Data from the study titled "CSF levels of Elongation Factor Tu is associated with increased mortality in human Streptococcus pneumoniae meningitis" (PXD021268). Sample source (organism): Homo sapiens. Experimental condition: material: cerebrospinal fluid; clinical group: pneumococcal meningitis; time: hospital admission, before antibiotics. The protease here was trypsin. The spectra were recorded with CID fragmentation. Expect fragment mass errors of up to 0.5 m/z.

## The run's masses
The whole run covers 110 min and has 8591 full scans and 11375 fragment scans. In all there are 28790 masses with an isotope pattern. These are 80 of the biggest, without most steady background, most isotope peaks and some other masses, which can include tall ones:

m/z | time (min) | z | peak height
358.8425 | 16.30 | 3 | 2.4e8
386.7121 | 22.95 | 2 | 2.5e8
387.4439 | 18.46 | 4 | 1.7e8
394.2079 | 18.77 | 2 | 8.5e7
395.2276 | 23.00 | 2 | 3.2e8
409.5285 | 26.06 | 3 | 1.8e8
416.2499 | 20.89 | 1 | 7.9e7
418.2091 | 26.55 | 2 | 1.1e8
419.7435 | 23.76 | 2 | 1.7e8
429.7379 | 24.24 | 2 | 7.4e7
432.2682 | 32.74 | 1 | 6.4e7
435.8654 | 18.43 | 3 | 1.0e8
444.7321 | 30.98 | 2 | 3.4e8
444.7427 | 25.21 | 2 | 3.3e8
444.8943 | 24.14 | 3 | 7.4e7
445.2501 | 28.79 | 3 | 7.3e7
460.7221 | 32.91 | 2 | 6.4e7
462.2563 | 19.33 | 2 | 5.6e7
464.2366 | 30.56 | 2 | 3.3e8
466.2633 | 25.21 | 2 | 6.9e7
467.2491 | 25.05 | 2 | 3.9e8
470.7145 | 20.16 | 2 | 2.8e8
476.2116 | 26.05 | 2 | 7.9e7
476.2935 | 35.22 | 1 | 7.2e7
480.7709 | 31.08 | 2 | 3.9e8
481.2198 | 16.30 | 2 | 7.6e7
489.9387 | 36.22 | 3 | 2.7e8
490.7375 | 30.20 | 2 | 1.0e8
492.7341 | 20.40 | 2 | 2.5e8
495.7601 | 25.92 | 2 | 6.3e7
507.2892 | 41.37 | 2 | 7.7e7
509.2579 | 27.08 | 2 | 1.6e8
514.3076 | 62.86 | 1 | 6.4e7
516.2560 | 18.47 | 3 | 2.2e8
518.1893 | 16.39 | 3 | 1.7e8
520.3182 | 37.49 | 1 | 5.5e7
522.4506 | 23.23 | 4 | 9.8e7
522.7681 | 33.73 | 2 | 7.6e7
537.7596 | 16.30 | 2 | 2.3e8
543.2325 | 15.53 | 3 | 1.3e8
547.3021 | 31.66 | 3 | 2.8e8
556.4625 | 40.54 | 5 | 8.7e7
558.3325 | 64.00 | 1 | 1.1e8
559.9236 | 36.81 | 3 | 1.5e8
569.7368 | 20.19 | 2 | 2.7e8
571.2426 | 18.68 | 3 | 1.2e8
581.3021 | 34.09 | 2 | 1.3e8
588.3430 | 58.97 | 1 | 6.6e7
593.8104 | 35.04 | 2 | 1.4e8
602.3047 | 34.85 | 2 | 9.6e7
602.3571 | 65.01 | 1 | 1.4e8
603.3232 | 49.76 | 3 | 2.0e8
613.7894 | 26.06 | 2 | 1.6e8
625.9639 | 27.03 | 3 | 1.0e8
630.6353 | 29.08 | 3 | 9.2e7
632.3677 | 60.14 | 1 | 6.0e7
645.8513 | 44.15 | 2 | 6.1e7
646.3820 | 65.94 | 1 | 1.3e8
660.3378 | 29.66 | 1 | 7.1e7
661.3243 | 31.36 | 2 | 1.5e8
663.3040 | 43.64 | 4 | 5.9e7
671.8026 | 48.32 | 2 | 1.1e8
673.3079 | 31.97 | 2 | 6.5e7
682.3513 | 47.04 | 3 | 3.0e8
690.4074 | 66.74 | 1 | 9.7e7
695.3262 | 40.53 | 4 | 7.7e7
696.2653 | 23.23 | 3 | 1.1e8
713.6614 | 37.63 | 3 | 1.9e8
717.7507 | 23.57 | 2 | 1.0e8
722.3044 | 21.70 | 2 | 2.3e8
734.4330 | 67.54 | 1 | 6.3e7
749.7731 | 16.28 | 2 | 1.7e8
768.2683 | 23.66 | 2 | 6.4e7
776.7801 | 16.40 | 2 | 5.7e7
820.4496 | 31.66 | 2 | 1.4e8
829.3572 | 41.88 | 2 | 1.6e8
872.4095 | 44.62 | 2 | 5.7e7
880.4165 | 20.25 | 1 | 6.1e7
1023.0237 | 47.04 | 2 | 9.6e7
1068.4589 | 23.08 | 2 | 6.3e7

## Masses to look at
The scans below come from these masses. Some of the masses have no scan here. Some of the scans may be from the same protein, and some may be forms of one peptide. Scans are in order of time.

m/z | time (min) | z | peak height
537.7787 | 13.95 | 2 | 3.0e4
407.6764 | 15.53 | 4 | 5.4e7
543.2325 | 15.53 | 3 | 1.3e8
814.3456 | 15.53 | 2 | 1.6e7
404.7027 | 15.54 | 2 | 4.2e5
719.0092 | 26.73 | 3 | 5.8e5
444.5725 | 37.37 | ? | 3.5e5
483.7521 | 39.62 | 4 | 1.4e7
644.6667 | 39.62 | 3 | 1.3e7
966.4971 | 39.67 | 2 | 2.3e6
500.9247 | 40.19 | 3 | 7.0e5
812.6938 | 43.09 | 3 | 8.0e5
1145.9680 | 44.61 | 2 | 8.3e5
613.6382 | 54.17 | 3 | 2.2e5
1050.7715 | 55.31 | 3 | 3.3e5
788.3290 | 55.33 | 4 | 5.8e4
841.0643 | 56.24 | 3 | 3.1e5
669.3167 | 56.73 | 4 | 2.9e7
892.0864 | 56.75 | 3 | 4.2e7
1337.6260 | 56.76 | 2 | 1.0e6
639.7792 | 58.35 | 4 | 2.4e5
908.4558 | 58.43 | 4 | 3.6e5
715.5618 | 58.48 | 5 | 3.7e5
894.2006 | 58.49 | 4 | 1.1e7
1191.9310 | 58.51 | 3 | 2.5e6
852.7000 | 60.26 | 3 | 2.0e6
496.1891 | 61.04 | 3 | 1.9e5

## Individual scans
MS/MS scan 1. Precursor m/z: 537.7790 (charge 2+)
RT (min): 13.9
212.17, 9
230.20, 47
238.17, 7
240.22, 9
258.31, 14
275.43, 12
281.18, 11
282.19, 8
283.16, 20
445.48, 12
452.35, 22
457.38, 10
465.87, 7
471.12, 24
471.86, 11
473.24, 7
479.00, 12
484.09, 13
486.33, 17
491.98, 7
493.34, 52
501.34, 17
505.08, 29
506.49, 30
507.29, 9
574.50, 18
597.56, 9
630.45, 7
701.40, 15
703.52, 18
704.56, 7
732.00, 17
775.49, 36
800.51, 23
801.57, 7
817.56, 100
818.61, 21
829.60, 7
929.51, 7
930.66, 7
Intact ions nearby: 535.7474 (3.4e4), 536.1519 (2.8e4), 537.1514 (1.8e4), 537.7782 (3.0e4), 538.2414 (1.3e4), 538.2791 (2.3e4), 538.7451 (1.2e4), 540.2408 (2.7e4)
Matched peaks: 817.56 y7; 230.20 a2; 800.51 b7; 818.61 y7+i; 703.52 y6; 574.50 y5; 501.34 b4; 701.40 b6; 258.31 b2; 275.43 y2; 445.48 y4; 240.22 b2-H2O; 465.87 y8²⁺; 930.66 y8; 630.45 b5; 704.56 y6+i; 801.57 b7+i
Top candidate: (+57.02)-SLNEEAVKK (0.85)

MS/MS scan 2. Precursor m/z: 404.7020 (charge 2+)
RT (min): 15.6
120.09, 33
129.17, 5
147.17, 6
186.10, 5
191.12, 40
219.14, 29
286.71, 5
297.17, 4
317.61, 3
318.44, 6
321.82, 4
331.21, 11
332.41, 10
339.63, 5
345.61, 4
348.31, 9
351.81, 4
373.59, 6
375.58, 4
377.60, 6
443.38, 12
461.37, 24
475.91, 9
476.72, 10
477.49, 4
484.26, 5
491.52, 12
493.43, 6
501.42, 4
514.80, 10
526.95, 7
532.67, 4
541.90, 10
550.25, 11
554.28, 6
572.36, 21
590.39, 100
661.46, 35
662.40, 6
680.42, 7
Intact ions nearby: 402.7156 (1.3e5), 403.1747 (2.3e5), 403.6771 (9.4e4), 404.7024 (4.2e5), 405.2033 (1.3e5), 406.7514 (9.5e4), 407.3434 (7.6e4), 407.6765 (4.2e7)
Matched peaks: 590.39 y5; 191.12 a2; 661.46 y6; 219.14 b2; 461.37 y4; 572.36 y5-H2O; 443.38 y4-H2O; 331.21 y6²⁺ or b3-NH3; 348.31 b3; 662.40 b6; 147.17 y1; 129.17 y1-H2O
Top candidate: FAEEGKK (0.99)

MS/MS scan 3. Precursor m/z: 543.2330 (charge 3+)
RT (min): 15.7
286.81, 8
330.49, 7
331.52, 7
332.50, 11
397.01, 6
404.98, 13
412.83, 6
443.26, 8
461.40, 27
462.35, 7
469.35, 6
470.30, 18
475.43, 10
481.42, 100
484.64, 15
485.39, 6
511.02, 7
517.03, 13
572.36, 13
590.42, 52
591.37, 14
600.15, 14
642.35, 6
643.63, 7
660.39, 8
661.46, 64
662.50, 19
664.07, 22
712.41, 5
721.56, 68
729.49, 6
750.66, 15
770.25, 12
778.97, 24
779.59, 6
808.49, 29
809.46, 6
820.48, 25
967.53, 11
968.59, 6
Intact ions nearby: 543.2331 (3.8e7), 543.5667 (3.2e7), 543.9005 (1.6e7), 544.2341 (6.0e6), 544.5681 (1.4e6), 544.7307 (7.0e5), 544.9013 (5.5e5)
Compared with scan 2, the neutral mass is about 819.29 Da heavier. The two peak together, so the shorter may have broken off the longer in the ion source. Recurring here: scan 2's y4, y5 and y6.
Matched peaks: 481.42 y12³⁺; 721.56 y12²⁺; 661.46 y6; 590.42 y5; 808.49 y7; 461.40 y4; 820.48 b7; 778.97 y13²⁺; 664.07 y11²⁺; 662.50 y6+i; 484.64 b8²⁺ or y8²⁺; 600.15 y10²⁺; 591.37 y5+i; 572.36 y5-H2O; 404.98 y7²⁺; 967.53 b8; 475.43 b8-H2O²⁺ or y12-H2O³⁺; 660.39 b6; 462.35 y4+i; 331.52 y6²⁺; 809.46 y7+i; 642.35 b6-H2O; 712.41 y12-H2O²⁺
Top candidate: ADDKETC(+57.02)FAEEGKK (0.99)

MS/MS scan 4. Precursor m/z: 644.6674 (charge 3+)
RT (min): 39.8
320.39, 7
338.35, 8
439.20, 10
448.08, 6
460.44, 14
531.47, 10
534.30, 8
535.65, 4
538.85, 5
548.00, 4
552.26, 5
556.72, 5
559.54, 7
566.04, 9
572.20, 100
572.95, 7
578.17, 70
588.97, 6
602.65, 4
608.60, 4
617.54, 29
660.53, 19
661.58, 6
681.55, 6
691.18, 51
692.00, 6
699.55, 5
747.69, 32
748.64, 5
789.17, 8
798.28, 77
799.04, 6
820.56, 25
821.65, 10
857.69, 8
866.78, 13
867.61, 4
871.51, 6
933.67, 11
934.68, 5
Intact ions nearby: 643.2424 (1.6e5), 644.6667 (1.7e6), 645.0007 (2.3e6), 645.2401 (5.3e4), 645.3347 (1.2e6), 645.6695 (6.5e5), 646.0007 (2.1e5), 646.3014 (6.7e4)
Matched peaks: 798.28 y14²⁺; 578.17 y15³⁺; 691.18 y12²⁺; 747.69 y13²⁺; 617.54 y11²⁺; 820.56 y7; 660.53 y6; 460.44 y4; 866.78 y15²⁺; 933.67 y8; 821.65 y7+i; 531.47 y9²⁺; 338.35 b3; 559.54 y5; 320.39 b3-H2O; 871.51 b8; 661.58 y6+i; 681.55 b6-H2O; 588.97 y10²⁺; 934.68 y8+i; 699.55 b6
Top candidate: SLHTLFGDKLC(+57.02)TVATLR (0.99)

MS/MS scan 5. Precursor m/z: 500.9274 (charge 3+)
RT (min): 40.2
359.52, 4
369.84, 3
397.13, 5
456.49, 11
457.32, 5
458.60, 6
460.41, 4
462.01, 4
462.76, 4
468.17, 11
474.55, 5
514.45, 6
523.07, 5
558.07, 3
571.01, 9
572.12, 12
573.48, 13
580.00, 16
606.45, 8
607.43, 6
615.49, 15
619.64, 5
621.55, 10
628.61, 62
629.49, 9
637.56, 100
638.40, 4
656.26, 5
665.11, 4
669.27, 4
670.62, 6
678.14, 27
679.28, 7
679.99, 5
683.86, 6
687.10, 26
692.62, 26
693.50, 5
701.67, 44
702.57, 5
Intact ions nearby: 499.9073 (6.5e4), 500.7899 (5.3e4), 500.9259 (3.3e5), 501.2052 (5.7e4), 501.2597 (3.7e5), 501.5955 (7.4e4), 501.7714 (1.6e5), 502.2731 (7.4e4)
Matched peaks: none made
Top candidate: no confident match

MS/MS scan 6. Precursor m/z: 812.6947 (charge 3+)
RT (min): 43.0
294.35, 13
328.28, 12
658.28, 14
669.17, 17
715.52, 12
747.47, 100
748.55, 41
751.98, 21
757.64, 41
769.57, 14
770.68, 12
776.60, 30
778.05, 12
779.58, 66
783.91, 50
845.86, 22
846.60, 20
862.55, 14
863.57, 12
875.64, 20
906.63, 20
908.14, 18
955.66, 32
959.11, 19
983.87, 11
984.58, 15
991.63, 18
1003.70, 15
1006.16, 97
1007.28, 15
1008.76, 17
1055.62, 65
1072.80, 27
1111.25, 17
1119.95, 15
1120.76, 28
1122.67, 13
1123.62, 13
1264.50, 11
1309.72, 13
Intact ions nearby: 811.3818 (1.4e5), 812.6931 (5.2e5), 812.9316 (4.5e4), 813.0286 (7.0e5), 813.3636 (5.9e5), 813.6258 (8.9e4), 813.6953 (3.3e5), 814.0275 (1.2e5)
Matched peaks: 747.47 y6; 748.55 y6+i; 845.86 b15²⁺; 991.63 y8; 1119.95 y19²⁺; 658.28 y11²⁺; 862.55 y7; 294.35 y2; 1122.67 b10; 715.52 y12²⁺
Top candidate: TPEVTC(+57.02)VVVDVSHEDPEVQFK, carrying a sodium ion in place of a proton (+21.982 Da) at an undetermined site (0.40)

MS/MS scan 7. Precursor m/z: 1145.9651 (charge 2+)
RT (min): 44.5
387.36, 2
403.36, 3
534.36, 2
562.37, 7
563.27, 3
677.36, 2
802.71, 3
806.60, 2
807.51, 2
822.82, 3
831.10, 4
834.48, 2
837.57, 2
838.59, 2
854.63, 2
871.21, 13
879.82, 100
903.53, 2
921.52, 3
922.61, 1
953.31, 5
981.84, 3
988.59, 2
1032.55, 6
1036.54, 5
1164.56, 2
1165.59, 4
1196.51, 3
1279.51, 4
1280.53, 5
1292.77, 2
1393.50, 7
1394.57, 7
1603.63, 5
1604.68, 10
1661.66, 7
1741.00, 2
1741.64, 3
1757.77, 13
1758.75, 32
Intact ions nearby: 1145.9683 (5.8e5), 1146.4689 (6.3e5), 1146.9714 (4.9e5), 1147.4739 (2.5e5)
Matched peaks: 879.82 y15²⁺; 1757.77 y15; 871.21 y15-NH3²⁺; 1394.57 y11+i; 562.37 y4; 1393.50 y11; 1603.63 y13; 1036.54 y8; 831.10 y14²⁺; 1279.51 y10; 563.27 y4+i; 802.71 y13²⁺; 921.52 y7; 677.36 y5; 806.60 y6; 534.36 b5; 1164.56 y9; 387.36 b4; 922.61 y7+i
Top candidate: DLTGFPGPLNDQDN(+0.98)EDC(+57.02)INR (0.60); alternatively DLTGFPGPLNDQDNEDC(+57.02)IN(+0.98)R (0.35)

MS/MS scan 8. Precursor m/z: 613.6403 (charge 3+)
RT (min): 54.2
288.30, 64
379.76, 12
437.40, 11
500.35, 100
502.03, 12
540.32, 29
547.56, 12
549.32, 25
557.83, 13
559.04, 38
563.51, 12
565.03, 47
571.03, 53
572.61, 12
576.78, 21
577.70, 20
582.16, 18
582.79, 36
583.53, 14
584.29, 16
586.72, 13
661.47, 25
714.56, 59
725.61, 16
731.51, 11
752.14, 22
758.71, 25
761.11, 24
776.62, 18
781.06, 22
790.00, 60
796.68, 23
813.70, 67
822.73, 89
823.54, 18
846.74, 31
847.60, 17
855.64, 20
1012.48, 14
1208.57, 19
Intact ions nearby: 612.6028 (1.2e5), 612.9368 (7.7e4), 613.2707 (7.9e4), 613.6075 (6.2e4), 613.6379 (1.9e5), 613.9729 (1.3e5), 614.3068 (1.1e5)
Matched peaks: 500.35 y4; 288.30 y2; 790.00 y13²⁺; 714.56 y6; 846.74 y14²⁺; 540.32 y9²⁺; 661.47 y11²⁺ or b11-H2O²⁺; 781.06 y13-H2O²⁺; 1208.57 b10-H2O; 776.62 b13²⁺; 725.61 y12²⁺; 1012.48 b8; 563.51 b9²⁺
Top candidate: FLEQELETITIPDLR and a sodium ion in place of a proton (+21.982 Da), position not fixed by the fragments (0.90)

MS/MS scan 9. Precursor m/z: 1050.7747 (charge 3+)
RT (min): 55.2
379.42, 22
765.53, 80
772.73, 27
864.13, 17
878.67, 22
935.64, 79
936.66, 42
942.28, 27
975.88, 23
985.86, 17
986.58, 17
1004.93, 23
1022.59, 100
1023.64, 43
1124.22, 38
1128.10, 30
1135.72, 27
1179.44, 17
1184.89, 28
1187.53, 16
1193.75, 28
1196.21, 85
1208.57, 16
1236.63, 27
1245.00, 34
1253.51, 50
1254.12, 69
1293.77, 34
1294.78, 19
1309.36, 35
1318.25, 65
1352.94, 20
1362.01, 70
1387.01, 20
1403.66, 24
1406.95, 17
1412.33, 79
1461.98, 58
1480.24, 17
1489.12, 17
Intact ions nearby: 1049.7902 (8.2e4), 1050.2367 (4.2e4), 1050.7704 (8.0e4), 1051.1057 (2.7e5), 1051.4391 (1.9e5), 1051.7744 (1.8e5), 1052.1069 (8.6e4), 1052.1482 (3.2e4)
Matched peaks: 1022.59 y10; 1196.21 y23²⁺; 765.53 y7; 1412.33 y27²⁺; 935.64 y9; 1362.01 y26²⁺; 1318.25 y25²⁺; 1461.98 y28²⁺; 1253.51 y24²⁺; 1023.64 y10+i; 936.66 y9+i; 1124.22 y21²⁺; 1293.77 y13; 1128.10 b22-H2O²⁺; 1184.89 b23-H2O²⁺; 1193.75 b23²⁺; 772.73 y15²⁺; 1236.63 y12; 1135.72 y11; 379.42 y3; 878.67 y8; 1387.01 b27²⁺; 1294.78 y13+i; 1489.12 b29²⁺; 864.13 b16-H2O²⁺; 986.58 y19²⁺; 1406.95 y14; 1179.44 b11
Top candidate: EVVTSEDGSDC(+57.02)PEAMDLGTLSGIGTLDGFR + a sodium ion in place of a proton (+21.982 Da) (site open) (0.90)

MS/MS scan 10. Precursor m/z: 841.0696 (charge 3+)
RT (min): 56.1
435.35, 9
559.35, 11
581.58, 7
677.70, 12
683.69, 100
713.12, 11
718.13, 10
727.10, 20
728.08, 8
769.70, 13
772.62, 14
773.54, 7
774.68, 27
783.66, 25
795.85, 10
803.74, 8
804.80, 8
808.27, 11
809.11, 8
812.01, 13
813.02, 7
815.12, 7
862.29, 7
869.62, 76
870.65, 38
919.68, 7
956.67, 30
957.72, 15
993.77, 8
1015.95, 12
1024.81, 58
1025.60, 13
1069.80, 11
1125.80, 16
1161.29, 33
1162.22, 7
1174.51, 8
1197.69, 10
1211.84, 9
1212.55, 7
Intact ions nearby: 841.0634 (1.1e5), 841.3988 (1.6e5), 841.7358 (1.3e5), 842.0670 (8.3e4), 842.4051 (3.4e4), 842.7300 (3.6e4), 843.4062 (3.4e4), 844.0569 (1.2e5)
Matched peaks: 869.62 y9; 1024.81 y21²⁺; 870.65 y9+i; 1161.29 y24²⁺; 956.67 y10; 774.68 b16-H2O²⁺; 783.66 b16²⁺ or y17-H2O²⁺; 727.10 b15²⁺ or y16-H2O²⁺; 1125.80 y23²⁺; 957.72 y10+i; 772.62 y8; 1069.80 y11; 559.35 y5; 718.13 b15-H2O²⁺; 1197.69 y13; 435.35 y9²⁺; 1211.84 y25²⁺; 1174.51 b25²⁺; 919.68 y19²⁺; 773.54 y8+i
Top candidate: VTASDPLDTLGSEGALSPGGVASLLR, carrying a potassium ion in place of a proton (+37.956 Da) at an undetermined site (0.40)

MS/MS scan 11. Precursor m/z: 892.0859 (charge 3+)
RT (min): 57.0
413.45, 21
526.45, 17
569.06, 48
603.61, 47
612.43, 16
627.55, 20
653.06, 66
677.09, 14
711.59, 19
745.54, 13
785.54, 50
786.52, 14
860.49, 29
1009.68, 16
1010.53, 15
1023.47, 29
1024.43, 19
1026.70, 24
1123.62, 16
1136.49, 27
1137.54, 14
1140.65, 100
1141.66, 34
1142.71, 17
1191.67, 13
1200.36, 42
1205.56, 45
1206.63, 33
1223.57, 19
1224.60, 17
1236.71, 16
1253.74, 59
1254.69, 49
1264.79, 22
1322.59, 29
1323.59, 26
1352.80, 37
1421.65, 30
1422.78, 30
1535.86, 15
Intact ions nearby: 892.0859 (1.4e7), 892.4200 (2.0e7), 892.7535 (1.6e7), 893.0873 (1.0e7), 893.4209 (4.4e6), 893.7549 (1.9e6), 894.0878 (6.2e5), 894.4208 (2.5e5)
Matched peaks: 1140.65 y9; 653.06 b11-H2O²⁺; 1253.74 y10; 785.54 y6; 1254.69 y10+i; 569.06 b9²⁺; 1205.56 b10-H2O; 1200.36 b20²⁺; 1352.80 y11; 1141.66 y9+i; 1206.63 b10-H2O+i; 1421.65 b12; 1422.78 b12+i; 860.49 b7; 1322.59 b11; 1023.47 b8; 1136.49 b9; 1323.59 b11+i; 1026.70 y8; 1264.79 b21²⁺; 413.45 y3; 627.55 y10²⁺; 711.59 b12²⁺; 1024.43 b8+i; 1223.57 b10; 526.45 y4; 1224.60 b10+i; 1123.62 y9-NH3; 1236.71 y10-NH3; 612.43 b10²⁺; 1009.68 y8-NH3; 677.09 y11²⁺; 786.52 y6+i; 1137.54 b9+i; 745.54 b6
Top candidate: RMPC(+57.02)AEDYLSVVLNQLC(+57.02)VLHEK (0.99)

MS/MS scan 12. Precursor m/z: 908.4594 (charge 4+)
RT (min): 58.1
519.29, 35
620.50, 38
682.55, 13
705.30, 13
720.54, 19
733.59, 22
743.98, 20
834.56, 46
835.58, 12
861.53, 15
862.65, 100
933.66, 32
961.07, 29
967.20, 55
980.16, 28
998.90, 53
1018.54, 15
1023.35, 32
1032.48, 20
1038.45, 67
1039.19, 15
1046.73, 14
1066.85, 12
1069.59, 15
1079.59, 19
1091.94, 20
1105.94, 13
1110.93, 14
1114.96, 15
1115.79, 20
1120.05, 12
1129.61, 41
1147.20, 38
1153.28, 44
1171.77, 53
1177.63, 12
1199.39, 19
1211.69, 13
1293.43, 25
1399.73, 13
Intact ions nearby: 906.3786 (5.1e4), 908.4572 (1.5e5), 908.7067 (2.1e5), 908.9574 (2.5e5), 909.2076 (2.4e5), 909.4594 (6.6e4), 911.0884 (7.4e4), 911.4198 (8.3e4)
Matched peaks: none made
Top candidate: no peptide assigned

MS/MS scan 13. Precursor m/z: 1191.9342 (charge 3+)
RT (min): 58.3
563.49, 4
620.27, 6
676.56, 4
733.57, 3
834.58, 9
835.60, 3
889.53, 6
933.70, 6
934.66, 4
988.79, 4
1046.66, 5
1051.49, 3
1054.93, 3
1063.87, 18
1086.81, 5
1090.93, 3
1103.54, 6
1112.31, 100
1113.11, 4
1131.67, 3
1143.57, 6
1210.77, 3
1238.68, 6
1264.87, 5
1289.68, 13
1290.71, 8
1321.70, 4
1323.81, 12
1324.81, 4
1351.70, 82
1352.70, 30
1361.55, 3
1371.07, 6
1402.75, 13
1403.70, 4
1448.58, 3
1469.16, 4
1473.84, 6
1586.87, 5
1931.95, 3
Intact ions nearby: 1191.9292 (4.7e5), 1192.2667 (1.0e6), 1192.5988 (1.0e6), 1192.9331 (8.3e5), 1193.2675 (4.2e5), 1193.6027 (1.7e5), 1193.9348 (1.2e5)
Matched peaks: 1112.31 y20²⁺; 1351.70 b12; 1352.70 b12+i; 1063.87 y19²⁺; 1289.68 y11; 1402.75 y12; 1323.81 a12; 834.58 y7; 1290.71 y11+i; 933.70 y8; 1238.68 b11; 1473.84 y13; 620.27 y5; 1371.07 b25²⁺; 889.53 b8; 1046.66 y9; 1086.81 b20²⁺; 1586.87 y14; 1264.87 b23²⁺; 1403.70 y12+i; 934.66 y8+i; 563.49 b10²⁺; 676.56 b12²⁺; 733.57 y6; 835.60 y7+i; 1931.95 y17
Top candidate: SGNTFRPEVHLLPPPSEELALNELVTLTC(+57.02)LAR (0.99)

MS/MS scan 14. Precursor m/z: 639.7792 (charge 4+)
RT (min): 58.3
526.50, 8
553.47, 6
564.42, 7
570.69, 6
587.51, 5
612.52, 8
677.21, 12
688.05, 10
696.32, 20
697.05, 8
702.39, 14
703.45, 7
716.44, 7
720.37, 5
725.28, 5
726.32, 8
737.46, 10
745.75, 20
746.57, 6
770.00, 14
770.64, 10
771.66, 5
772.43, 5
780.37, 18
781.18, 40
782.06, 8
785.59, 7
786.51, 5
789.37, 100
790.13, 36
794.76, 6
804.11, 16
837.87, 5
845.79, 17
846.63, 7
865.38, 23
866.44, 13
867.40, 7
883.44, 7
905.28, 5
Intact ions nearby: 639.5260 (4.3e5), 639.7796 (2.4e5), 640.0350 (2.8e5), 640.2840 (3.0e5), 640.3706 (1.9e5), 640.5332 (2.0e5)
Matched peaks: none made
Top candidate: no reliable match

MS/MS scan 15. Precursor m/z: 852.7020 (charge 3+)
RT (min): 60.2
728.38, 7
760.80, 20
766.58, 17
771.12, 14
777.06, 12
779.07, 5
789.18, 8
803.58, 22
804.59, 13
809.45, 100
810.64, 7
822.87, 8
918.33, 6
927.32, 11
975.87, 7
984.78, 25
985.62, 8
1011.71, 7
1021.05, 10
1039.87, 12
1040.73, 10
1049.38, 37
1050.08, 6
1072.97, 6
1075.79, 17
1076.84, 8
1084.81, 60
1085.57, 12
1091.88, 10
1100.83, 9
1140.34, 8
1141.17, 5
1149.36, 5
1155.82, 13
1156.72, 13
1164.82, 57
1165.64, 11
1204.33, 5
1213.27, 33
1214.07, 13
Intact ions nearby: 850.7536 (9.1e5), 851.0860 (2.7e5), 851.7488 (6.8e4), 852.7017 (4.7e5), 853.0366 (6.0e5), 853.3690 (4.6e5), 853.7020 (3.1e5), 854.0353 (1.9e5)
Matched peaks: 809.45 y20³⁺; 1084.81 y18²⁺; 1164.82 y19²⁺; 1049.38 y17²⁺ or b9-H2O; 1213.27 y20²⁺; 984.78 y16²⁺; 927.32 y15²⁺; 789.18 y13²⁺
Top candidate: MPC(+57.02)AEDYLSVVLNQLC(+57.02)VLHEK and a calcium ion in place of two protons (+37.947 Da), position not fixed by the fragments (0.40)

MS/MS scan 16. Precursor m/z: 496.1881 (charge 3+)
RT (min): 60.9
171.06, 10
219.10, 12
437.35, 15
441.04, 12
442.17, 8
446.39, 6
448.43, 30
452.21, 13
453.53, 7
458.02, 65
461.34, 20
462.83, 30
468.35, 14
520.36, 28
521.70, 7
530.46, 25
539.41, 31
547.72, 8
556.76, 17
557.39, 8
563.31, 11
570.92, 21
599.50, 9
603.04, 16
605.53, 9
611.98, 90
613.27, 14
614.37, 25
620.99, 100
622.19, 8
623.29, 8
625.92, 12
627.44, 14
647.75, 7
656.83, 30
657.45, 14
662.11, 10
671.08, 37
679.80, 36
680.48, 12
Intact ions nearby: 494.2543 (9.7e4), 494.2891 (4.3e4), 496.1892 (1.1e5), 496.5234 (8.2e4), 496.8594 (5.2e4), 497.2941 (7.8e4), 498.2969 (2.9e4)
Matched peaks: none made
Top candidate: unassigned

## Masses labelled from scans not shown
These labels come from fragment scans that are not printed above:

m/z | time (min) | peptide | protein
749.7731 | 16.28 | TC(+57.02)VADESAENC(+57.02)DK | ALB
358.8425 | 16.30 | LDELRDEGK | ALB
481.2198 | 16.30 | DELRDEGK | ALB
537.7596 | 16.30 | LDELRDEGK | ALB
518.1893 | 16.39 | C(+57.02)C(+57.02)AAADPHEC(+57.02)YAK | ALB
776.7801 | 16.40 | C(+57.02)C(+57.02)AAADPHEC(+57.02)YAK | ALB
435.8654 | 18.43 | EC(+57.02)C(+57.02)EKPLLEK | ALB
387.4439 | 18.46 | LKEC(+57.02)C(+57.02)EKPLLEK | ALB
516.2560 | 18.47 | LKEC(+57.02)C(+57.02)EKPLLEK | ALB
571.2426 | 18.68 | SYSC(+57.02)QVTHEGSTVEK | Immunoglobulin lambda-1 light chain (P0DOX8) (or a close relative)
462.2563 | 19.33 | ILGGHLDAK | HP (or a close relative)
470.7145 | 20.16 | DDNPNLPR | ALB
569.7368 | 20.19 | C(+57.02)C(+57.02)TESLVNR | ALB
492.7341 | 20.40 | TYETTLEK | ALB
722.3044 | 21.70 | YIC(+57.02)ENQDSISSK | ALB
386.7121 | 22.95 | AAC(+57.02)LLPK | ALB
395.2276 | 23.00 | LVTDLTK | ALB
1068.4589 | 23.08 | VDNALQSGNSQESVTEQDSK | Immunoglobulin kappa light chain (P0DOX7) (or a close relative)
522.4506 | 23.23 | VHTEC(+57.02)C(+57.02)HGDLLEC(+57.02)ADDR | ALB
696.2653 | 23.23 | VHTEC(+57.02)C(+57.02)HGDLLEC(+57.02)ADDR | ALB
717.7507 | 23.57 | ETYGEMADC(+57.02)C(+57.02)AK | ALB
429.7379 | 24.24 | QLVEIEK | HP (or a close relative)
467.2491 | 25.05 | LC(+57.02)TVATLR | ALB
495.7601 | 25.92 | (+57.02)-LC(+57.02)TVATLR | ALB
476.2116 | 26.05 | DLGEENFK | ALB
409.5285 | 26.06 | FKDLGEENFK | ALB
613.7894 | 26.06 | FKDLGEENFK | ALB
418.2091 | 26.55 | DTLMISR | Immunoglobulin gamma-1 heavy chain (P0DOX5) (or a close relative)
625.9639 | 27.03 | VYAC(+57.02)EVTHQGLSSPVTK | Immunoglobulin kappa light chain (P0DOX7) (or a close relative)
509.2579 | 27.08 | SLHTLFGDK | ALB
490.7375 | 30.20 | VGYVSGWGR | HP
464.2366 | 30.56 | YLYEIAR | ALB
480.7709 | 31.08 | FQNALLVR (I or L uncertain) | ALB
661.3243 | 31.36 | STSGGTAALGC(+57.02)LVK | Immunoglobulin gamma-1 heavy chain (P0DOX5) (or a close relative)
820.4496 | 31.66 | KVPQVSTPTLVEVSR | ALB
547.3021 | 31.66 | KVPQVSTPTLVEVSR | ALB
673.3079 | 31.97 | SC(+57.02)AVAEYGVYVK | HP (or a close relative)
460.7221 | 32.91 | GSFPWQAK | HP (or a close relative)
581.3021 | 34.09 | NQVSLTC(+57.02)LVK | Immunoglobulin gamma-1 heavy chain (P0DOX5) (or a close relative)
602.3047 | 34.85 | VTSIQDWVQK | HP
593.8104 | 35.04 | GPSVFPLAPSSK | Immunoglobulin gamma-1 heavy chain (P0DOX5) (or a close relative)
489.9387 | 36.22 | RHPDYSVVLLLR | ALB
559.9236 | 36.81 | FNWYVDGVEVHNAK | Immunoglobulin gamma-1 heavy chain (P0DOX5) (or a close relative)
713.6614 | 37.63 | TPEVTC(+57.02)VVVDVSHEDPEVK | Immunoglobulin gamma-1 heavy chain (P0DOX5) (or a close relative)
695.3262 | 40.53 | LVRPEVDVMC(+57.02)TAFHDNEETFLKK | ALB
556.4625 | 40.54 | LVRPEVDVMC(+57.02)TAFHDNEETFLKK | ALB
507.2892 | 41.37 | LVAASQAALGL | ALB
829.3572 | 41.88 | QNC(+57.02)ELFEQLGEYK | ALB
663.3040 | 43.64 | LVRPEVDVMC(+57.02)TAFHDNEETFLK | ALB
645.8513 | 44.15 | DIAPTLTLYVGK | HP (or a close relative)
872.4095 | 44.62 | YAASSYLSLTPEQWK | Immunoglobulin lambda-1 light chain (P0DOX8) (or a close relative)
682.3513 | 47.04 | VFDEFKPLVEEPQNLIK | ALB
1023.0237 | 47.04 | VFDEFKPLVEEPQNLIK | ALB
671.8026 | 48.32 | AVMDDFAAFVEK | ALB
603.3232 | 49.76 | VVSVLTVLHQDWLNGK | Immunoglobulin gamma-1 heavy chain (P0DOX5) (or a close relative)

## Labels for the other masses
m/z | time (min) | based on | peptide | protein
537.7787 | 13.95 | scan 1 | (+57.02)-SLNEEAVKK | A2M
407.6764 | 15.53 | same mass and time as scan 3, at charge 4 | ADDKETC(+57.02)FAEEGKK | ALB
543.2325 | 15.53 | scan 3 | ADDKETC(+57.02)FAEEGKK | ALB
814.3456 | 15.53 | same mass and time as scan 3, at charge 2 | ADDKETC(+57.02)FAEEGKK | ALB
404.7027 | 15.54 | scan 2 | FAEEGKK | ALB
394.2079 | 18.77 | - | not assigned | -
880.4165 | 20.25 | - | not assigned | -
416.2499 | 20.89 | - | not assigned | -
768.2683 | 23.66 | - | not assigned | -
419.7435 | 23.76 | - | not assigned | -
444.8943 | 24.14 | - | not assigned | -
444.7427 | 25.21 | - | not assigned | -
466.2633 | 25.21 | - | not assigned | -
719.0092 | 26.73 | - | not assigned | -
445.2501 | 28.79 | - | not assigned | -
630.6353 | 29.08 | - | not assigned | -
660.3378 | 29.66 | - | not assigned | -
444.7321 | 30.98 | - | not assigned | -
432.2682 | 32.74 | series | likely an ethoxylated polymer, in a series with steps of C2H4O | -
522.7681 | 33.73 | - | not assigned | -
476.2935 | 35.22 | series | likely an ethoxylated polymer, in a series with steps of C2H4O | -
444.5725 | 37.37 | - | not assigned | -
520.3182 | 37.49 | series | likely an ethoxylated polymer, in a series with steps of C2H4O | -
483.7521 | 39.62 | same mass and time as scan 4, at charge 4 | SLHTLFGDKLC(+57.02)TVATLR | ALB
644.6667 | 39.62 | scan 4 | SLHTLFGDKLC(+57.02)TVATLR | ALB
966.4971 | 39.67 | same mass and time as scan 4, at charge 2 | SLHTLFGDKLC(+57.02)TVATLR | ALB
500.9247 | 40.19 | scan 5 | not assigned | -
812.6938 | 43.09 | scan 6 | TPEVTC(+57.02)VVVDVSHEDPEVQFK with a sodium ion in place of a proton (+21.982 Da) (unlocalised) (only a guess) | IGHG3, if the peptide is right
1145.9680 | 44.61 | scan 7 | DLTGFPGPLNDQDN(+0.98)EDC(+57.02)INR (site uncertain) | A2M
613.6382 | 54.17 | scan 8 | FLEQELETITIPDLR + a sodium ion in place of a proton (+21.982 Da) (site open) | PLTP
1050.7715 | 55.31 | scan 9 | EVVTSEDGSDC(+57.02)PEAMDLGTLSGIGTLDGFR + a sodium ion in place of a proton (+21.982 Da) (site open) | FGA
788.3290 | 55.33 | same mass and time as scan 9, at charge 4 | EVVTSEDGSDC(+57.02)PEAMDLGTLSGIGTLDGFR with a sodium ion in place of a proton (+21.982 Da); the site is not settled | FGA
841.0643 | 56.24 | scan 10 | VTASDPLDTLGSEGALSPGGVASLLR and a potassium ion in place of a proton (+37.956 Da), position not fixed by the fragments (only a guess) | C4B (or a close relative), if the peptide is right
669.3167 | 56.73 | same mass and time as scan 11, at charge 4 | RMPC(+57.02)AEDYLSVVLNQLC(+57.02)VLHEK | ALB
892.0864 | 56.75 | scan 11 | RMPC(+57.02)AEDYLSVVLNQLC(+57.02)VLHEK | ALB
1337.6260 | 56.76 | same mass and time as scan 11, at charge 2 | RMPC(+57.02)AEDYLSVVLNQLC(+57.02)VLHEK | ALB
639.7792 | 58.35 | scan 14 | not assigned | -
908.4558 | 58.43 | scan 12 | not assigned | -
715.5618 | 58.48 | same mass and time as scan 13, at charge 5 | SGNTFRPEVHLLPPPSEELALNELVTLTC(+57.02)LAR | Immunoglobulin alpha-2 heavy chain (P0DOX2) (or a close relative)
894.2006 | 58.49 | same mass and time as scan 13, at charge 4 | SGNTFRPEVHLLPPPSEELALNELVTLTC(+57.02)LAR | Immunoglobulin alpha-2 heavy chain (P0DOX2) (or a close relative)
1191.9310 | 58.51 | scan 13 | SGNTFRPEVHLLPPPSEELALNELVTLTC(+57.02)LAR | Immunoglobulin alpha-2 heavy chain (P0DOX2) (or a close relative)
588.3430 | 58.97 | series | likely an ethoxylated polymer, in a series with steps of C2H4O | -
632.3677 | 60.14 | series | likely an ethoxylated polymer, in a series with steps of C2H4O | -
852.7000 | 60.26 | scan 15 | MPC(+57.02)AEDYLSVVLNQLC(+57.02)VLHEK, carrying a calcium ion in place of two protons (+37.947 Da) at an undetermined site (only a guess) | ALB, if the peptide is right
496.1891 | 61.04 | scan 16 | not assigned | -
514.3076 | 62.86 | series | likely an ethoxylated polymer, in a series with steps of C2H4O | -
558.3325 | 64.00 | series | likely an ethoxylated polymer, in a series with steps of C2H4O | -
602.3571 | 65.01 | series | likely an ethoxylated polymer, in a series with steps of C2H4O | -
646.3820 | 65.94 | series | likely an ethoxylated polymer, in a series with steps of C2H4O | -
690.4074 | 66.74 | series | likely an ethoxylated polymer, in a series with steps of C2H4O | -
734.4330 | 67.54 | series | likely an ethoxylated polymer, in a series with steps of C2H4O | -

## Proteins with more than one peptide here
- Scans 1 and 7: 2 peptides of Alpha-2-macroglobulin (A2M, P01023). These scans cover residues 626-645 and 1169-1177 of its 1474 residues.
- Scans 2, 3, 4 and 11: 4 peptides of Albumin (ALB, P02768). These scans cover residues 89-105, 469-490 and 585-598 of its 609 residues. Scan 15 may belong here too.